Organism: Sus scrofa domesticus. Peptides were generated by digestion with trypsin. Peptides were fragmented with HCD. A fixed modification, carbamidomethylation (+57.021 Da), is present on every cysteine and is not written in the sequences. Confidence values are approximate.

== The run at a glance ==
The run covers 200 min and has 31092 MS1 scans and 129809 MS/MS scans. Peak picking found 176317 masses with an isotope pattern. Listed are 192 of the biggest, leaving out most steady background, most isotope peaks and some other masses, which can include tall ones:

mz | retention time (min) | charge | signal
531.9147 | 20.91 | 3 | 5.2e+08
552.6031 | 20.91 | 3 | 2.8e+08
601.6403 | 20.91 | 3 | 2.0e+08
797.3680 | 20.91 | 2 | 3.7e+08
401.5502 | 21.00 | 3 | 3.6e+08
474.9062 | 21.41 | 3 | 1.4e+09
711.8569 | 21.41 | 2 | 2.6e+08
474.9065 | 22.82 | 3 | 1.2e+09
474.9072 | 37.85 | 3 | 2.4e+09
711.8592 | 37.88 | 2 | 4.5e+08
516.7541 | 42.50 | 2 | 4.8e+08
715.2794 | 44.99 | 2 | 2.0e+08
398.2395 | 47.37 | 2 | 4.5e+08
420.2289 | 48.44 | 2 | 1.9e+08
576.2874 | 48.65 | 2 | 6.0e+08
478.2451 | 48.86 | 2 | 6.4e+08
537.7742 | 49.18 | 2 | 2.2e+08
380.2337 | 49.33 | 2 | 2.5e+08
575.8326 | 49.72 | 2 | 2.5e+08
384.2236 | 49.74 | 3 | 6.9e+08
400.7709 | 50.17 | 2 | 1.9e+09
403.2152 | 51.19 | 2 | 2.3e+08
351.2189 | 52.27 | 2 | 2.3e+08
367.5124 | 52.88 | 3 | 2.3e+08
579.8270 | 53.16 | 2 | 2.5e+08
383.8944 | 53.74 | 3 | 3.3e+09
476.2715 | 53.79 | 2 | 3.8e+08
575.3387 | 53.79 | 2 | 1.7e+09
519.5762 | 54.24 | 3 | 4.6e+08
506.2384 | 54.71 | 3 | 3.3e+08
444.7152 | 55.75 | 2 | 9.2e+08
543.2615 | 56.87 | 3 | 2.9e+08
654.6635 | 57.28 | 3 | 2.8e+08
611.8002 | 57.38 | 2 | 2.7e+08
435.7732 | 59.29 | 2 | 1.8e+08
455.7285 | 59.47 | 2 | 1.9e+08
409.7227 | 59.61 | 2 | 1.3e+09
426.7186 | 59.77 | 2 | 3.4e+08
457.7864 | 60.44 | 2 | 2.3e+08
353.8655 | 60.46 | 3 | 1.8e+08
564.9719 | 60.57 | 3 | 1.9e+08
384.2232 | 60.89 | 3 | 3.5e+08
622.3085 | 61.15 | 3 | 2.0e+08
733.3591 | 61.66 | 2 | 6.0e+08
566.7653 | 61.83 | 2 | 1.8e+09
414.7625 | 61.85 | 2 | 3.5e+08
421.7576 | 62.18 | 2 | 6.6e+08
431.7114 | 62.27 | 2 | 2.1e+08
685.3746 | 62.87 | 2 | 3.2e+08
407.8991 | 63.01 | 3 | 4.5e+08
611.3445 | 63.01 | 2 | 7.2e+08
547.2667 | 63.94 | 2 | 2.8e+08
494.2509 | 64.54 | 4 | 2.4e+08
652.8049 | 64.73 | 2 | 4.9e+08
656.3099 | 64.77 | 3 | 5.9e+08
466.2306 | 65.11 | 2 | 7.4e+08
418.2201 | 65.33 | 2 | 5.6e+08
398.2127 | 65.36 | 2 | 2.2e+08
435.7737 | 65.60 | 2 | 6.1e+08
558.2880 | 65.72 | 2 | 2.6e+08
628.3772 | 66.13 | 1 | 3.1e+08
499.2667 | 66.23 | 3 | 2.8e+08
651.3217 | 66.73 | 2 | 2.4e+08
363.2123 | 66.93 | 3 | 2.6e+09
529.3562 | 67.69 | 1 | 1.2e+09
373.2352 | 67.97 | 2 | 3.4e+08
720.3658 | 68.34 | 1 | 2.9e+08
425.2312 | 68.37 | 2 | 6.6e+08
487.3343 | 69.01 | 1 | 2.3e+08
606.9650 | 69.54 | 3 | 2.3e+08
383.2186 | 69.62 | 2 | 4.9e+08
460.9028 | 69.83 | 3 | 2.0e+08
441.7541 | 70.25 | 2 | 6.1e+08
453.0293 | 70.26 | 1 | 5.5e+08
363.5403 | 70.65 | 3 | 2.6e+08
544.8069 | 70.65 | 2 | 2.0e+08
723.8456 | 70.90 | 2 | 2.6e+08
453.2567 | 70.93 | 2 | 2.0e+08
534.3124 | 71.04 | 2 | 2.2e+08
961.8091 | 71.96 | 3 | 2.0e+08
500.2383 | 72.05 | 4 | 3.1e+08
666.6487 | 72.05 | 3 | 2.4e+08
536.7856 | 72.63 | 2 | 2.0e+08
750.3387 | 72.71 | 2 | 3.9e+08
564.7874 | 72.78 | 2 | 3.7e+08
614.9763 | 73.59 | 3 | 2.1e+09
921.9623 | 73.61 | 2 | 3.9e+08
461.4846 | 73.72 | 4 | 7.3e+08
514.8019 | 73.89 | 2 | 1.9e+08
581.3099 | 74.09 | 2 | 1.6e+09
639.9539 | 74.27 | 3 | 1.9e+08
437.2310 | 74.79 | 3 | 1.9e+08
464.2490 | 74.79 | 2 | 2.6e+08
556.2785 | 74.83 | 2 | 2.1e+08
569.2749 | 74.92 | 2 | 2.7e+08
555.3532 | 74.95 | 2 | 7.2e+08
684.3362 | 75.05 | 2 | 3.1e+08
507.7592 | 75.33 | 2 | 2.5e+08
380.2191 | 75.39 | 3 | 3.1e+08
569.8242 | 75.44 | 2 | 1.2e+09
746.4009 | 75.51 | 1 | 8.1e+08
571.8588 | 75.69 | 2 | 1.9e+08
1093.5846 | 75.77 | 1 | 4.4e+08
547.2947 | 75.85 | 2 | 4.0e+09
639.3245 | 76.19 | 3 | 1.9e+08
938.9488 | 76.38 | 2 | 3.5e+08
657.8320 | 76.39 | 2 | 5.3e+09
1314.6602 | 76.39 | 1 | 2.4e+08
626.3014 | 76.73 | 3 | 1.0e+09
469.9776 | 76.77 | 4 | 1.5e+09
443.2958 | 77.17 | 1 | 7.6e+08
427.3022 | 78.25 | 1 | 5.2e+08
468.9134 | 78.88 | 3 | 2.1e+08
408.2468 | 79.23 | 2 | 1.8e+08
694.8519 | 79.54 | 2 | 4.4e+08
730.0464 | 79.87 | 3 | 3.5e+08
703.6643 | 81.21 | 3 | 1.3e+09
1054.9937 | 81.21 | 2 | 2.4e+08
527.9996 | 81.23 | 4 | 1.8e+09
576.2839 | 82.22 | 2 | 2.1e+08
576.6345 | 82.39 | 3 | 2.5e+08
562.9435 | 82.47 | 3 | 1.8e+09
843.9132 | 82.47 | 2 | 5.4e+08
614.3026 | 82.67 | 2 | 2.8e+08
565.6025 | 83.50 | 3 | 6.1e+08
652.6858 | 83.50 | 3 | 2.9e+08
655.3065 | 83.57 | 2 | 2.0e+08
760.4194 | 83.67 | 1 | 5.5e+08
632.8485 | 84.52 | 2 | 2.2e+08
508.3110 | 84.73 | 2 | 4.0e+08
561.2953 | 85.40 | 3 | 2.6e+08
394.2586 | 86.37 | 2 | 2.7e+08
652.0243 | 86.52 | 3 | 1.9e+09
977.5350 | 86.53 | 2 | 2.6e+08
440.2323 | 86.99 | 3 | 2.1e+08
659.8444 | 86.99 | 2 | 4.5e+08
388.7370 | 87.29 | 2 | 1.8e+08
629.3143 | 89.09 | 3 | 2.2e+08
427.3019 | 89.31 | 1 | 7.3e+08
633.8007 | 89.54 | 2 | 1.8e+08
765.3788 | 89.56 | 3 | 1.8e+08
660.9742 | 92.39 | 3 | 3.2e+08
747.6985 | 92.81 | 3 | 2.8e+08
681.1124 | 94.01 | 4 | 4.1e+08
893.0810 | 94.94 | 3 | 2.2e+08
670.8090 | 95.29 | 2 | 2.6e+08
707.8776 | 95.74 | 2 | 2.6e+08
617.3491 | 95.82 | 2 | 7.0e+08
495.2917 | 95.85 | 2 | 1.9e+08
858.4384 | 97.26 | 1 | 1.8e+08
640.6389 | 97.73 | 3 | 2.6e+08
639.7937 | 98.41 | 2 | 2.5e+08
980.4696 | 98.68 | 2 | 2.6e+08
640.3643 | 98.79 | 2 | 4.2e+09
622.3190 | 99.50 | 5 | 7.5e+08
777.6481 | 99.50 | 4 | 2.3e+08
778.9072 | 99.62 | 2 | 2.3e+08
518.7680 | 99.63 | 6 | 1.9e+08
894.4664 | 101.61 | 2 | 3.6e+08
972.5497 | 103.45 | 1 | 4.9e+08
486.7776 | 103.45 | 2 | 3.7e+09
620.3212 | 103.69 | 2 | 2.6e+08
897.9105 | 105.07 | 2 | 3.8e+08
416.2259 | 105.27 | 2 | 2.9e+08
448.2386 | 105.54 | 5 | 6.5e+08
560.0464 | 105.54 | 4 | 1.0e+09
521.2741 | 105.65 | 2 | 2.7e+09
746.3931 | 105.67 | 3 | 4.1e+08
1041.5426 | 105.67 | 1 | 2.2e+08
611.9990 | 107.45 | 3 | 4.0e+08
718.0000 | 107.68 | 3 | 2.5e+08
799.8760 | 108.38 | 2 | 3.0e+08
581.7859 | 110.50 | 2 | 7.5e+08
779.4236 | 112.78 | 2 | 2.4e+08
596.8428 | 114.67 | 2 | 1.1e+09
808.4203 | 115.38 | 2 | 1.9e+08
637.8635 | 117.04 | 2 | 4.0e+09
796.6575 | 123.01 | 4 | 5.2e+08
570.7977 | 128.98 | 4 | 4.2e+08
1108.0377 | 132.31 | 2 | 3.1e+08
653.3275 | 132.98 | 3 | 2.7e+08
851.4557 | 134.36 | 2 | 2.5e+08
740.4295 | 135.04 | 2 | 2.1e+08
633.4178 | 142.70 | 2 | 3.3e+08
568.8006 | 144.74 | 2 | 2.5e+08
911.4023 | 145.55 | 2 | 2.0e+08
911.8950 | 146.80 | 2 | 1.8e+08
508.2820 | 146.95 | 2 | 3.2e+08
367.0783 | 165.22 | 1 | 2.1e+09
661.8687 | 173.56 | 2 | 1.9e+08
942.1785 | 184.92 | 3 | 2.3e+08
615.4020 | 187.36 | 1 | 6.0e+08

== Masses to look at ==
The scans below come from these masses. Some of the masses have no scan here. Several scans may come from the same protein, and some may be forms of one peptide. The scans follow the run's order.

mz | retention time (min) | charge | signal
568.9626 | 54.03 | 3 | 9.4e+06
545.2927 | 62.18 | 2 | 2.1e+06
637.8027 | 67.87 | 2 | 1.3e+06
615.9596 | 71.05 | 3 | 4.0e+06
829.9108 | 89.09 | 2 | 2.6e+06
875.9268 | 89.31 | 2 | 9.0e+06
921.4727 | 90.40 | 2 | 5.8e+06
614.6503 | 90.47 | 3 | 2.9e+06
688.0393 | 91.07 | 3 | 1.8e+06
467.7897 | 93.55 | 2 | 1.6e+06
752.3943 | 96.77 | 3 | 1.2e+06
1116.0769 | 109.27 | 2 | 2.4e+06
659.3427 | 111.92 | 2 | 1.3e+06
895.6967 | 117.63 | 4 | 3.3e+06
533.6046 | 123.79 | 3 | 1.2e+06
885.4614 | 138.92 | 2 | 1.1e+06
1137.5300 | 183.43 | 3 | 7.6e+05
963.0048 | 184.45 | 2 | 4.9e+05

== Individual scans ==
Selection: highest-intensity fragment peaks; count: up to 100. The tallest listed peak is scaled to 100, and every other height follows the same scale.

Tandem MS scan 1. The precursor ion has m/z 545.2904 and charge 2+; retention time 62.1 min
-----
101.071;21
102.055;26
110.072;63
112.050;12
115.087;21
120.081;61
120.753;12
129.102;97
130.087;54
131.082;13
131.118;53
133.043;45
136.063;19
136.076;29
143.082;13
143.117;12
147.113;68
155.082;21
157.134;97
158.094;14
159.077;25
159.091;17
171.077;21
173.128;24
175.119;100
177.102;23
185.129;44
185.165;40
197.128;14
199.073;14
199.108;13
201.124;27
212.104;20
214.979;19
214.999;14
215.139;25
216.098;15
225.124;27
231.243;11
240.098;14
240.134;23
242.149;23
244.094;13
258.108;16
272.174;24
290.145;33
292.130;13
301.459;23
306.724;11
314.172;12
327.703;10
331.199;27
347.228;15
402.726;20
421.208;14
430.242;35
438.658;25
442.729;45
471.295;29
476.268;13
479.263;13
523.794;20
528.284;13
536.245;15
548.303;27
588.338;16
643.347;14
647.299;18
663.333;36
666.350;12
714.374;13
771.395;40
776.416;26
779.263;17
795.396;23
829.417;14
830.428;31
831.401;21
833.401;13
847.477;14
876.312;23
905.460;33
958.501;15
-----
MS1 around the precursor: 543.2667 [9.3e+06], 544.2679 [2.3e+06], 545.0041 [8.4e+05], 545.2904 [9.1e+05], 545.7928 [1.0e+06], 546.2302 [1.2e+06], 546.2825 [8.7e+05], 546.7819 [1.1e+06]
Sequence: ALELDSQSVK (very strong, 98%)
From: E3 ubiquitin-protein ligase CHIP (STUB1, A0A4X1SS64)
Fragment matches:
157.134,a2
129.102,y1-H2O
147.113,y1
130.087,y1-NH3
185.129,b2
663.333,y6
905.460,y8
548.303,y5
102.055,imm. E
776.416,y7
101.071,imm. Q
314.172,b3

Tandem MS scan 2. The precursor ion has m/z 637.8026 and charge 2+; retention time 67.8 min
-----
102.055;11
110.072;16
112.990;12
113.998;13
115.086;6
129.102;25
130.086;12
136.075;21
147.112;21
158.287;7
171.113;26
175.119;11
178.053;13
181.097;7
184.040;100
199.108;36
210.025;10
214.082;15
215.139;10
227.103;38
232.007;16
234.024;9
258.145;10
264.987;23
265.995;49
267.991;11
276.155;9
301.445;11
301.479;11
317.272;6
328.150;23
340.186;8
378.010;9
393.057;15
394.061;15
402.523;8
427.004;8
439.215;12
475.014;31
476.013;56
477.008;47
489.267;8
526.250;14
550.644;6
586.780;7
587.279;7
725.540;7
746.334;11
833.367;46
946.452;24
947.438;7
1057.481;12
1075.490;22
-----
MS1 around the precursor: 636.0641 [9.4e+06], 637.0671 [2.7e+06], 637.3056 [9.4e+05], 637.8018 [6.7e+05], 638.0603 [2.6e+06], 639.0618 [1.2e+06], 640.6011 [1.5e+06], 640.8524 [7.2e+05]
Sequence: TPELSGYSYEK as its M+1 isotope (very strong, 99%)
From: Microtubule associated protein 1B (MAP1B, A0A287BL20)
Fragment matches:
833.367,y7
199.108,b2
171.113,a2
129.102,y1-H2O
946.452,y8
328.150,b3
1075.490,y9
136.075,imm. Y
147.112,y1
526.250,y4
130.086,y1-NH3
439.215,y3
1057.481,y9-H2O
102.055,imm. E
746.334,y6
258.145,y2-H2O
276.155,y2
340.186,int. PEL
587.279,y10 2+ 13C
586.780,y10 2+
181.097,b2-H2O

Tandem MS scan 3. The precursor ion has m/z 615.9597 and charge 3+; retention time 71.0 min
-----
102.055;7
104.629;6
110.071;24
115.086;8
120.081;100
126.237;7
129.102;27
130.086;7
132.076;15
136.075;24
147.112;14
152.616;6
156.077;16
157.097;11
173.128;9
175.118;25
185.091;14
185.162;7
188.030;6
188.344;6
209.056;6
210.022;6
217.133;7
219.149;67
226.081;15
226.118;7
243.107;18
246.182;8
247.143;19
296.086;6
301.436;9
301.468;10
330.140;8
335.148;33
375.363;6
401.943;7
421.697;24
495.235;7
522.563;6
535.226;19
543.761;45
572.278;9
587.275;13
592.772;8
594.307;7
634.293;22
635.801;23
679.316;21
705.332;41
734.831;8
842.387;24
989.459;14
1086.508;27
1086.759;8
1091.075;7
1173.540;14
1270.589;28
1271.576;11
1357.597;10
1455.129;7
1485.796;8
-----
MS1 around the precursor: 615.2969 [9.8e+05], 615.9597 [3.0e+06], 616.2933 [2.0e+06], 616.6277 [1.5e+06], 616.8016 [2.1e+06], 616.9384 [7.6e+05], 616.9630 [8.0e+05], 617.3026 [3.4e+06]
Sequence: FVNQSPSPFHAVAECR (very strong, 99%)
From: Aspartyl aminopeptidase (DNPEP, A0A8D2C657)
Fragment matches:
120.081,imm. F
219.149,a2
543.761,y9 2+
705.332,y6
335.148,y2
1270.589,y11
1086.508,y9
175.118,y1
842.387,y7
110.071,imm. H
421.697,y7 2+
635.801,y11 2+
634.293,y5
679.316,y12 2+
535.226,y4
247.143,b2
243.107,int. NQ
1173.540,y10
989.459,y8
185.091,int. SP
587.275,y10 2+
157.097,int. SP-CO
734.831,y13-NH3 2+
330.140,int. NQS
495.235,y8 2+
102.055,imm. E

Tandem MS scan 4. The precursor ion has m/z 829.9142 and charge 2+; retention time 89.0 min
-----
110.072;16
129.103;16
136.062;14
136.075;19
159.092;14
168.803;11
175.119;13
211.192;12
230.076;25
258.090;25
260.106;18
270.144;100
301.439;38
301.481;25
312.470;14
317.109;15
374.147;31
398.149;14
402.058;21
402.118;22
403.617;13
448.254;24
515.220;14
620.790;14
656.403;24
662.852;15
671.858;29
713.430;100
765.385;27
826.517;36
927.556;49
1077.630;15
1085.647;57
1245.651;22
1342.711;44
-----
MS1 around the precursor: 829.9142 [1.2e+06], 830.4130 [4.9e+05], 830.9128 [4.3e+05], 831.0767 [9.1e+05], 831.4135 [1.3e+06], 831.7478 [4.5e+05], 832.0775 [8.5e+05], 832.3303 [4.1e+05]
Sequence: NDSPCGTTIGPILASR (very strong, 99%)
From: Aspartyl aminopeptidase (DNPEP, A0A8D2C657)
Fragment matches:
713.430,y7
1085.647,y11
927.556,y9
1342.711,y13
826.517,y8
671.858,y13 2+
230.076,b2
258.090,int. PC
656.403,y6
1245.651,y12
317.109,b3
662.852,y13-H2O 2+
175.119,y1

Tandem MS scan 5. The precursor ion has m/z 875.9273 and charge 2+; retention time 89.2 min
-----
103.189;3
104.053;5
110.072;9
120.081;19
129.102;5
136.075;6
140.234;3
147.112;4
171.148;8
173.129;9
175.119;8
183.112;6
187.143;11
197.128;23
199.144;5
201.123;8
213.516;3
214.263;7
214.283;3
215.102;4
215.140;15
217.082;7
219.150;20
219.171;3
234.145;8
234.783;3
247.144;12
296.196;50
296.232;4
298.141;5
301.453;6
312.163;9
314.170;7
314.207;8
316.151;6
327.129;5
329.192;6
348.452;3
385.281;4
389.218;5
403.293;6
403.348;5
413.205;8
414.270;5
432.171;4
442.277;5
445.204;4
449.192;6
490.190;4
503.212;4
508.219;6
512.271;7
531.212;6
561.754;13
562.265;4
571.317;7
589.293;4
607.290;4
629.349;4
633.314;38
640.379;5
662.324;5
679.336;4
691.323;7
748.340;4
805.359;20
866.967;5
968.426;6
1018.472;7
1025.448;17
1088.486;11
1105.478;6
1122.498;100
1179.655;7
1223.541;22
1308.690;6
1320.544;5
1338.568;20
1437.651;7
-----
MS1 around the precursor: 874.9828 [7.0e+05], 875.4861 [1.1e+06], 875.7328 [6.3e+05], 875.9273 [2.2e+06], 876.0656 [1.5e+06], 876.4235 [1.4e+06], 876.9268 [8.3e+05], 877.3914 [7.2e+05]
Sequence: LTVVDTPGYGDAINCR (very strong, 99%)
From: Septin (A0A8D1AV54)
Fragment matches:
1122.498,y10
296.196,b3-H2O
633.314,y5
197.128,b2-H2O
1223.541,y11
1338.568,y12
805.359,y7
1025.448,y9
215.140,b2
561.754,y10 2+
187.143,a2
173.129,int. TV-CO
413.205,int. VDTP
314.207,b3
171.148,int. VV-CO
201.123,int. TV
175.119,y1
314.170,int. VVD
217.082,int. DT
1437.651,y13
1105.478,y10-NH3
316.151,int. VDT
449.192,y3
183.112,int. TV-H2O
968.426,y8
136.075,imm. Y
199.144,int. VV
298.141,int. VDT-H2O
432.171,y3-NH3
490.190,int. PGYGD
215.102,int. VD
748.340,y6
629.349,b6
Probably co-isolated: IQLREPVLNDELPGR (2+), giving y3 329.192, y4 442.277, y5 571.317, b5 640.379

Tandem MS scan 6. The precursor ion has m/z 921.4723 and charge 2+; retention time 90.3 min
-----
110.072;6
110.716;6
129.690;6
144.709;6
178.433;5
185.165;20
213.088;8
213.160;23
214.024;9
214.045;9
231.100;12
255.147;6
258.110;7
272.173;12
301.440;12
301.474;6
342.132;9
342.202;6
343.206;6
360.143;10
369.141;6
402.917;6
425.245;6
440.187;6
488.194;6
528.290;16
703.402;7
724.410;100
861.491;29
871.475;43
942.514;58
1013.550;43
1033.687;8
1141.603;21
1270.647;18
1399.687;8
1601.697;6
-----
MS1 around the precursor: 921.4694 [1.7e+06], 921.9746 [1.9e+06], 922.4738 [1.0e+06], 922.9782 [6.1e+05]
Sequence: VLETEEQAAFPVGGAAPR (very strong, 99%)
From: Amine oxidase (A0A480YBM4)
Fragment matches:
724.410,y8
942.514,y10
1013.550,y11
871.475,y9
213.160,b2
1141.603,y12
185.165,a2
1270.647,y13
528.290,y6
272.173,y2
1399.687,y14
258.110,int. EQ
255.147,y2-NH3
425.245,b4-H2O
488.194,int. TEEQ
343.206,y3
342.202,b3

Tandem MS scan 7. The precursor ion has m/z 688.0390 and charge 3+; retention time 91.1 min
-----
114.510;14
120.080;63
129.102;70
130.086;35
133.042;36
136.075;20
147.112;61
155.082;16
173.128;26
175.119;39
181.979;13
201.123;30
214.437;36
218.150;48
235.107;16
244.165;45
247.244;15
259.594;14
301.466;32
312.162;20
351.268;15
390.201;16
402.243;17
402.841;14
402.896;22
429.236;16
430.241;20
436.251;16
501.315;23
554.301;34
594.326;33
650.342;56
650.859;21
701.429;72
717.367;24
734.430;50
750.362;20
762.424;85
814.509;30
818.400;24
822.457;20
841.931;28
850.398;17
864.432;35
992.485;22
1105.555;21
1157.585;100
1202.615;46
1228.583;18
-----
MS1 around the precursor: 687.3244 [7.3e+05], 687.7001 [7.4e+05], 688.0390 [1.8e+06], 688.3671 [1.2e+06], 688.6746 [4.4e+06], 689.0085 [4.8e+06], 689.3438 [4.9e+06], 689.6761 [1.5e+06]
Sequence: SRVPPGPAPPLQFYPQGPR as its M+1 isotope (strong, 90%)
From: Amine oxidase (A0A480YBM4)
Fragment matches:
762.424,b8
120.080,imm. F
650.342,y11 2+
734.430,a8
1202.615,y10
175.119,y1
864.432,y7
554.301,y5
594.326,b6
717.367,y6
992.485,y8
1105.555,y9
136.075,imm. Y
430.241,b9 2+
312.162,y3-NH3
436.251,int. PPLQ

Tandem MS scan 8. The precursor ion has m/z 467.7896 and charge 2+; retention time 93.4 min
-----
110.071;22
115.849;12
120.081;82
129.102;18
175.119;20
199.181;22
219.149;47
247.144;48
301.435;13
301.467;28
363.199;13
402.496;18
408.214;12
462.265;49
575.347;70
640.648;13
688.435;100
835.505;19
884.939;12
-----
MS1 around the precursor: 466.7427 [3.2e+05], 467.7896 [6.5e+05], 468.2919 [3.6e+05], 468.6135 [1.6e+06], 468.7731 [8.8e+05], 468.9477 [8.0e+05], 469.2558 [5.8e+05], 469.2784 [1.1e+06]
Sequence: VFLLVTSR (very strong, 99%)
From: Tubulin-specific chaperone C (TBCC, A0A4X1SFI3)
Fragment matches:
688.435,y6
120.081,imm. F
575.347,y5
462.265,y4
247.144,b2
219.149,a2
175.119,y1
835.505,y7
363.199,y3

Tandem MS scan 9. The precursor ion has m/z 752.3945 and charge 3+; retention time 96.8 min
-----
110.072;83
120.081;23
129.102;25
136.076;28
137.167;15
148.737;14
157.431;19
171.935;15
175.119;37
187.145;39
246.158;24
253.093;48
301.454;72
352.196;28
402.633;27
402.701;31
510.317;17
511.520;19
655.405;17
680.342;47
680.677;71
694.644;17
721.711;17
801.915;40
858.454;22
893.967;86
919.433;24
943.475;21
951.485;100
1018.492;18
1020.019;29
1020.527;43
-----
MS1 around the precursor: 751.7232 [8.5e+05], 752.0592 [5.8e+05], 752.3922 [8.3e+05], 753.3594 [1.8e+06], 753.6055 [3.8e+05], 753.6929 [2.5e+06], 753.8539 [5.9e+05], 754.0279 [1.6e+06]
Sequence: TLHDAICVFEQNQGLPVRR as its M+2 isotope (strong, 90%)
From: Amine oxidase (A0A480YBM4)
Fragment matches:
951.485,y16 2+
893.967,y15 2+
110.072,imm. H
680.677,y17 3+ 13C
253.093,int. HD
680.342,y17 3+
1020.527,y17 2+ 13C
801.915,y13 2+
187.145,a2
175.119,y1
1020.019,y17 2+
352.196,b3
120.081,imm. F
858.454,y14 2+
510.317,y4-NH3

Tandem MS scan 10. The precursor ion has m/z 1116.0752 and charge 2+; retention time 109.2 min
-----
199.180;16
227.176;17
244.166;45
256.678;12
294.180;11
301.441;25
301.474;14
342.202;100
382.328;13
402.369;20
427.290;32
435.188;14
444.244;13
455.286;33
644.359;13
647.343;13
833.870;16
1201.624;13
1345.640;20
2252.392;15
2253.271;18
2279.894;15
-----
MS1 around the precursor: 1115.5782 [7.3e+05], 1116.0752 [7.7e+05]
Sequence: IIDIIDTTGSGDVNTATVAEPK as its M+1 isotope (strong, 90%)
From: Tripeptidyl-peptidase 2 (A0A480Z4Y2)
Fragment matches:
342.202,b3
244.166,y2
455.286,b4
427.290,a4
1345.640,y14
227.176,b2
199.180,a2
644.359,y6
1201.624,y12
444.244,y4

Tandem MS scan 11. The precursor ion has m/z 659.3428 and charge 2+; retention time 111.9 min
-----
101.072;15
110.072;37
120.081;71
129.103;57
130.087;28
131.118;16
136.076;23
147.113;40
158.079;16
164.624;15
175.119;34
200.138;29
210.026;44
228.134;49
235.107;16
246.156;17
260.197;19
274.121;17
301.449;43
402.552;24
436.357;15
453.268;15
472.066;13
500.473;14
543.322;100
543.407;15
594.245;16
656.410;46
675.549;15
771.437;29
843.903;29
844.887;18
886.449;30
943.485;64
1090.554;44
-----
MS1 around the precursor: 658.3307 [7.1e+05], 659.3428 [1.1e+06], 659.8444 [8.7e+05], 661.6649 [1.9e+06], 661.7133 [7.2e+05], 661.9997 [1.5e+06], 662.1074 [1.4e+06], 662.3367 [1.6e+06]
Sequence: LNFGDDIPSALR (very strong, 99%)
From: E3 ubiquitin-protein ligase CHIP (STUB1, A0A4X1SS64)
Fragment matches:
543.322,y5
120.081,imm. F
943.485,y9
228.134,b2
656.410,y6
1090.554,y10
175.119,y1
771.437,y7
200.138,a2

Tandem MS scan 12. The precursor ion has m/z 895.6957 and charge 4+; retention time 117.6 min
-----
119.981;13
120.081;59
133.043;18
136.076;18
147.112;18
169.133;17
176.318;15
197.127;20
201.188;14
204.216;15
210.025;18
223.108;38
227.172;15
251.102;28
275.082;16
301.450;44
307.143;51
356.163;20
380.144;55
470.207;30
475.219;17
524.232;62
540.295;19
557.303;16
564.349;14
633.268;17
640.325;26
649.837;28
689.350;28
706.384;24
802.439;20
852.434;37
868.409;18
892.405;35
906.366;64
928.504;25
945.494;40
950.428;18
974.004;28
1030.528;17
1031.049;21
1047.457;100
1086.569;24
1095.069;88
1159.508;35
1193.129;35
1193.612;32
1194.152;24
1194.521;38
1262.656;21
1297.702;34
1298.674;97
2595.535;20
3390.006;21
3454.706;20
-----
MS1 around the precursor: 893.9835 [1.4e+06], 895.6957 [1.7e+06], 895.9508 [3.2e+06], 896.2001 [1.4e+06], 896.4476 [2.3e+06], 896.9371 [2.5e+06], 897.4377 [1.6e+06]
Sequence: GIYLRDPIQVAAPSDHGVGIEPVFPENTENSEK as its M+1 isotope (weak, 60%)
From: Tripeptidyl-peptidase 2 (A0A480Z4Y2), if the peptide is right
Fragment matches:
1047.457,y9
1095.069,b21 2+
524.232,y9 2+
120.081,imm. F
945.494,b18 2+
1194.521,y10
1193.129,b23 2+
974.004,b19 2+
147.112,y1
136.076,imm. Y

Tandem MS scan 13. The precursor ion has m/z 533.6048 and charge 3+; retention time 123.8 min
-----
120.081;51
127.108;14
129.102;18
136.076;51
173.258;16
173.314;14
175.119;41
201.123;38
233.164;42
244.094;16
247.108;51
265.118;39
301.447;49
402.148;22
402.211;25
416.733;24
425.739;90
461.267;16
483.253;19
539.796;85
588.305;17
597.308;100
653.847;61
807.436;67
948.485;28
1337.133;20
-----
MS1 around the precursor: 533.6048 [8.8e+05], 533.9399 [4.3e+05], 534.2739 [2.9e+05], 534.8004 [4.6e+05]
Sequence: EYLDIDQMIFRR (very strong, 99%)
From: Amine oxidase (A0A480YBM4)
Fragment matches:
597.308,y9 2+
425.739,y6 2+
539.796,y8 2+
653.847,y10 2+
136.076,imm. Y
120.081,imm. F
175.119,y1
265.118,a2
483.253,y7 2+
588.305,y9-H2O 2+
244.094,int. DQ

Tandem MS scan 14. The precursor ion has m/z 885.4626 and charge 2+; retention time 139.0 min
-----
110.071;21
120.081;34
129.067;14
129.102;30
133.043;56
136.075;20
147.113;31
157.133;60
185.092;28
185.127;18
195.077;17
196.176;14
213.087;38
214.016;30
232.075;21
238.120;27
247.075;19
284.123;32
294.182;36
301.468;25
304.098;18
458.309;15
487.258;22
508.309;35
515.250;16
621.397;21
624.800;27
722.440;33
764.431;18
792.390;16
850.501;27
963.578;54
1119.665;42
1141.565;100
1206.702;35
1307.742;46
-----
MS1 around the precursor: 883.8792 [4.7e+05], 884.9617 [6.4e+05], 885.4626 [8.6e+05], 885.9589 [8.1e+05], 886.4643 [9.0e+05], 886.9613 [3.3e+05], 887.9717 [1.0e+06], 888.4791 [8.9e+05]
Sequence: ETACTSGVLQTLTLFK as its M+1 isotope (very strong, 99%)
From: Aspartyl aminopeptidase (DNPEP, A0A8D2C657)
Fragment matches:
133.043,imm. C(cam)
963.578,y8
1307.742,y12
1119.665,y10
213.087,b2-H2O
294.182,y2
508.309,y4
1206.702,y11
120.081,imm. F
722.440,y6
284.123,b3-H2O
147.113,y1
129.102,y1-H2O
850.501,y7
621.397,y5
232.075,int. AC

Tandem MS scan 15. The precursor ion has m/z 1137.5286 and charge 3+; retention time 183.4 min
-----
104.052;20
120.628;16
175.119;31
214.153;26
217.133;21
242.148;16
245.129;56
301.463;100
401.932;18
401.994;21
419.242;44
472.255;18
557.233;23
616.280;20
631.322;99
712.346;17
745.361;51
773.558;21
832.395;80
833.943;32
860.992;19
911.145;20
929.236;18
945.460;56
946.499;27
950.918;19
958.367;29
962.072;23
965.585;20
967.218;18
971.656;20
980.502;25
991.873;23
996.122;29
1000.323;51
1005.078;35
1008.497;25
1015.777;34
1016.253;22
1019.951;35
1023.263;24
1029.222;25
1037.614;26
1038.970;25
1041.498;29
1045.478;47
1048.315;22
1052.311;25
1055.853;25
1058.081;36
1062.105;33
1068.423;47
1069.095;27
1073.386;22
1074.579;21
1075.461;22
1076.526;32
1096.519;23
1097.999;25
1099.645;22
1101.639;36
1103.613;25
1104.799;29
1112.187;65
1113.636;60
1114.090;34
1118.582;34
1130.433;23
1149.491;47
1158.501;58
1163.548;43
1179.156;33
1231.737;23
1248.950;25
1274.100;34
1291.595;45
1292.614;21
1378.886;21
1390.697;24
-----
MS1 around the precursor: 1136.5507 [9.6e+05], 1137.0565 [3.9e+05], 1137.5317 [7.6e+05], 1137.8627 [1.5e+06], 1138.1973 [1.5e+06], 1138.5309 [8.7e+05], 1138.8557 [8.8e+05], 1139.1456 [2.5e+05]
Sequence: QLMSNPEMMVQIMENPFVQSMLSNPDLMR (strong, 90%)
From: Ubiquilin 1 (UBQLN1, A0A4X1URW5)
Fragment matches:
631.322,y5
832.395,y7
745.361,y6
1291.595,y11
419.242,y3
1163.548,y10
1076.526,y9
175.119,y1
214.153,a2
1390.697,y12
557.233,b5-NH3
104.052,imm. M
472.255,int. MVQI
242.148,b2

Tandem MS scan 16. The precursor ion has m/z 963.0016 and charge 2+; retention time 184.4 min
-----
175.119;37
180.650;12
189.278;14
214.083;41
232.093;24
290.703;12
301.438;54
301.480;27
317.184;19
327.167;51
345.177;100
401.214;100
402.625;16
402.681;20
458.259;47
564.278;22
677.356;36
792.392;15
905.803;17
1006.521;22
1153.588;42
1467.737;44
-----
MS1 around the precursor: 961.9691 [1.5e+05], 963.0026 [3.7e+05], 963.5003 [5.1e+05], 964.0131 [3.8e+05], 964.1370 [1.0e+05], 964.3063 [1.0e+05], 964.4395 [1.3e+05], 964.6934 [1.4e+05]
Sequence: (+43.01)-STLINSLFLTDLYPER (strong, 90%)
From: Septin (A0A8D1AV54)
Fragment matches:
345.177,b3
401.214,y3
327.167,b3-H2O
458.259,b4
1467.737,y12
1153.588,y9
214.083,b2-H2O
175.119,y1
677.356,y5
232.093,b2
564.278,y4
1006.521,y8
317.184,a3
792.392,y6

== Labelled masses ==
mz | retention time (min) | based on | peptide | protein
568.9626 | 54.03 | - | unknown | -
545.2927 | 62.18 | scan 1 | ALELDSQSVK | STUB1
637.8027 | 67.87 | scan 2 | TPELSGYSYEK as its M+1 isotope | MAP1B
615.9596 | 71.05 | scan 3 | FVNQSPSPFHAVAECR | DNPEP
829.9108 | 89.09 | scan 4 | NDSPCGTTIGPILASR | DNPEP
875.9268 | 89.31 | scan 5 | LTVVDTPGYGDAINCR | Septin (A0A8D1AV54)
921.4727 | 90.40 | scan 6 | VLETEEQAAFPVGGAAPR | Amine oxidase (A0A480YBM4)
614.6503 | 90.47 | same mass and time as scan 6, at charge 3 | VLETEEQAAFPVGGAAPR | Amine oxidase (A0A480YBM4)
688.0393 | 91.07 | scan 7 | SRVPPGPAPPLQFYPQGPR as its M+1 isotope | Amine oxidase (A0A480YBM4)
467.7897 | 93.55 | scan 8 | VFLLVTSR | TBCC
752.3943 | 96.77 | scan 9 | TLHDAICVFEQNQGLPVRR as its M+2 isotope | Amine oxidase (A0A480YBM4)
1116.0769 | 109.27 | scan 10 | IIDIIDTTGSGDVNTATVAEPK as its M+1 isotope | Tripeptidyl-peptidase 2 (A0A480Z4Y2)
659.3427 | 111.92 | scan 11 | LNFGDDIPSALR | STUB1
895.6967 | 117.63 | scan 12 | GIYLRDPIQVAAPSDHGVGIEPVFPENTENSEK as its M+1 isotope (uncertain) | Tripeptidyl-peptidase 2 (A0A480Z4Y2), if the peptide is right
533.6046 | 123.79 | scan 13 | EYLDIDQMIFRR | Amine oxidase (A0A480YBM4)
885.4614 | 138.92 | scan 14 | ETACTSGVLQTLTLFK as its M+1 isotope | DNPEP
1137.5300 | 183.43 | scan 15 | QLMSNPEMMVQIMENPFVQSMLSNPDLMR | UBQLN1
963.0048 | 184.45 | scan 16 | (+43.01)-STLINSLFLTDLYPER | Septin (A0A8D1AV54)

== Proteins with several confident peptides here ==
- Scans 1 and 11: 2 peptides of E3 ubiquitin-protein ligase CHIP (STUB1, A0A4X1SS64). These scans cover residues 86-95 and 129-140 of its 303 residues.
- Scans 3, 4 and 14: 3 peptides of Aspartyl aminopeptidase (DNPEP, A0A8D2C657). These scans cover residues 20-35, 475-490 and 510-525 of its 541 residues.
- Scans 5 and 16: 2 peptides of Septin (A0A8D1AV54). These scans cover residues 86-101 and 132-147 of its 396 residues.
- Scans 6, 7, 9 and 13: 4 peptides of Amine oxidase (A0A480YBM4). These scans cover residues 227-238, 356-374, 476-494 and 620-637 of its 815 residues.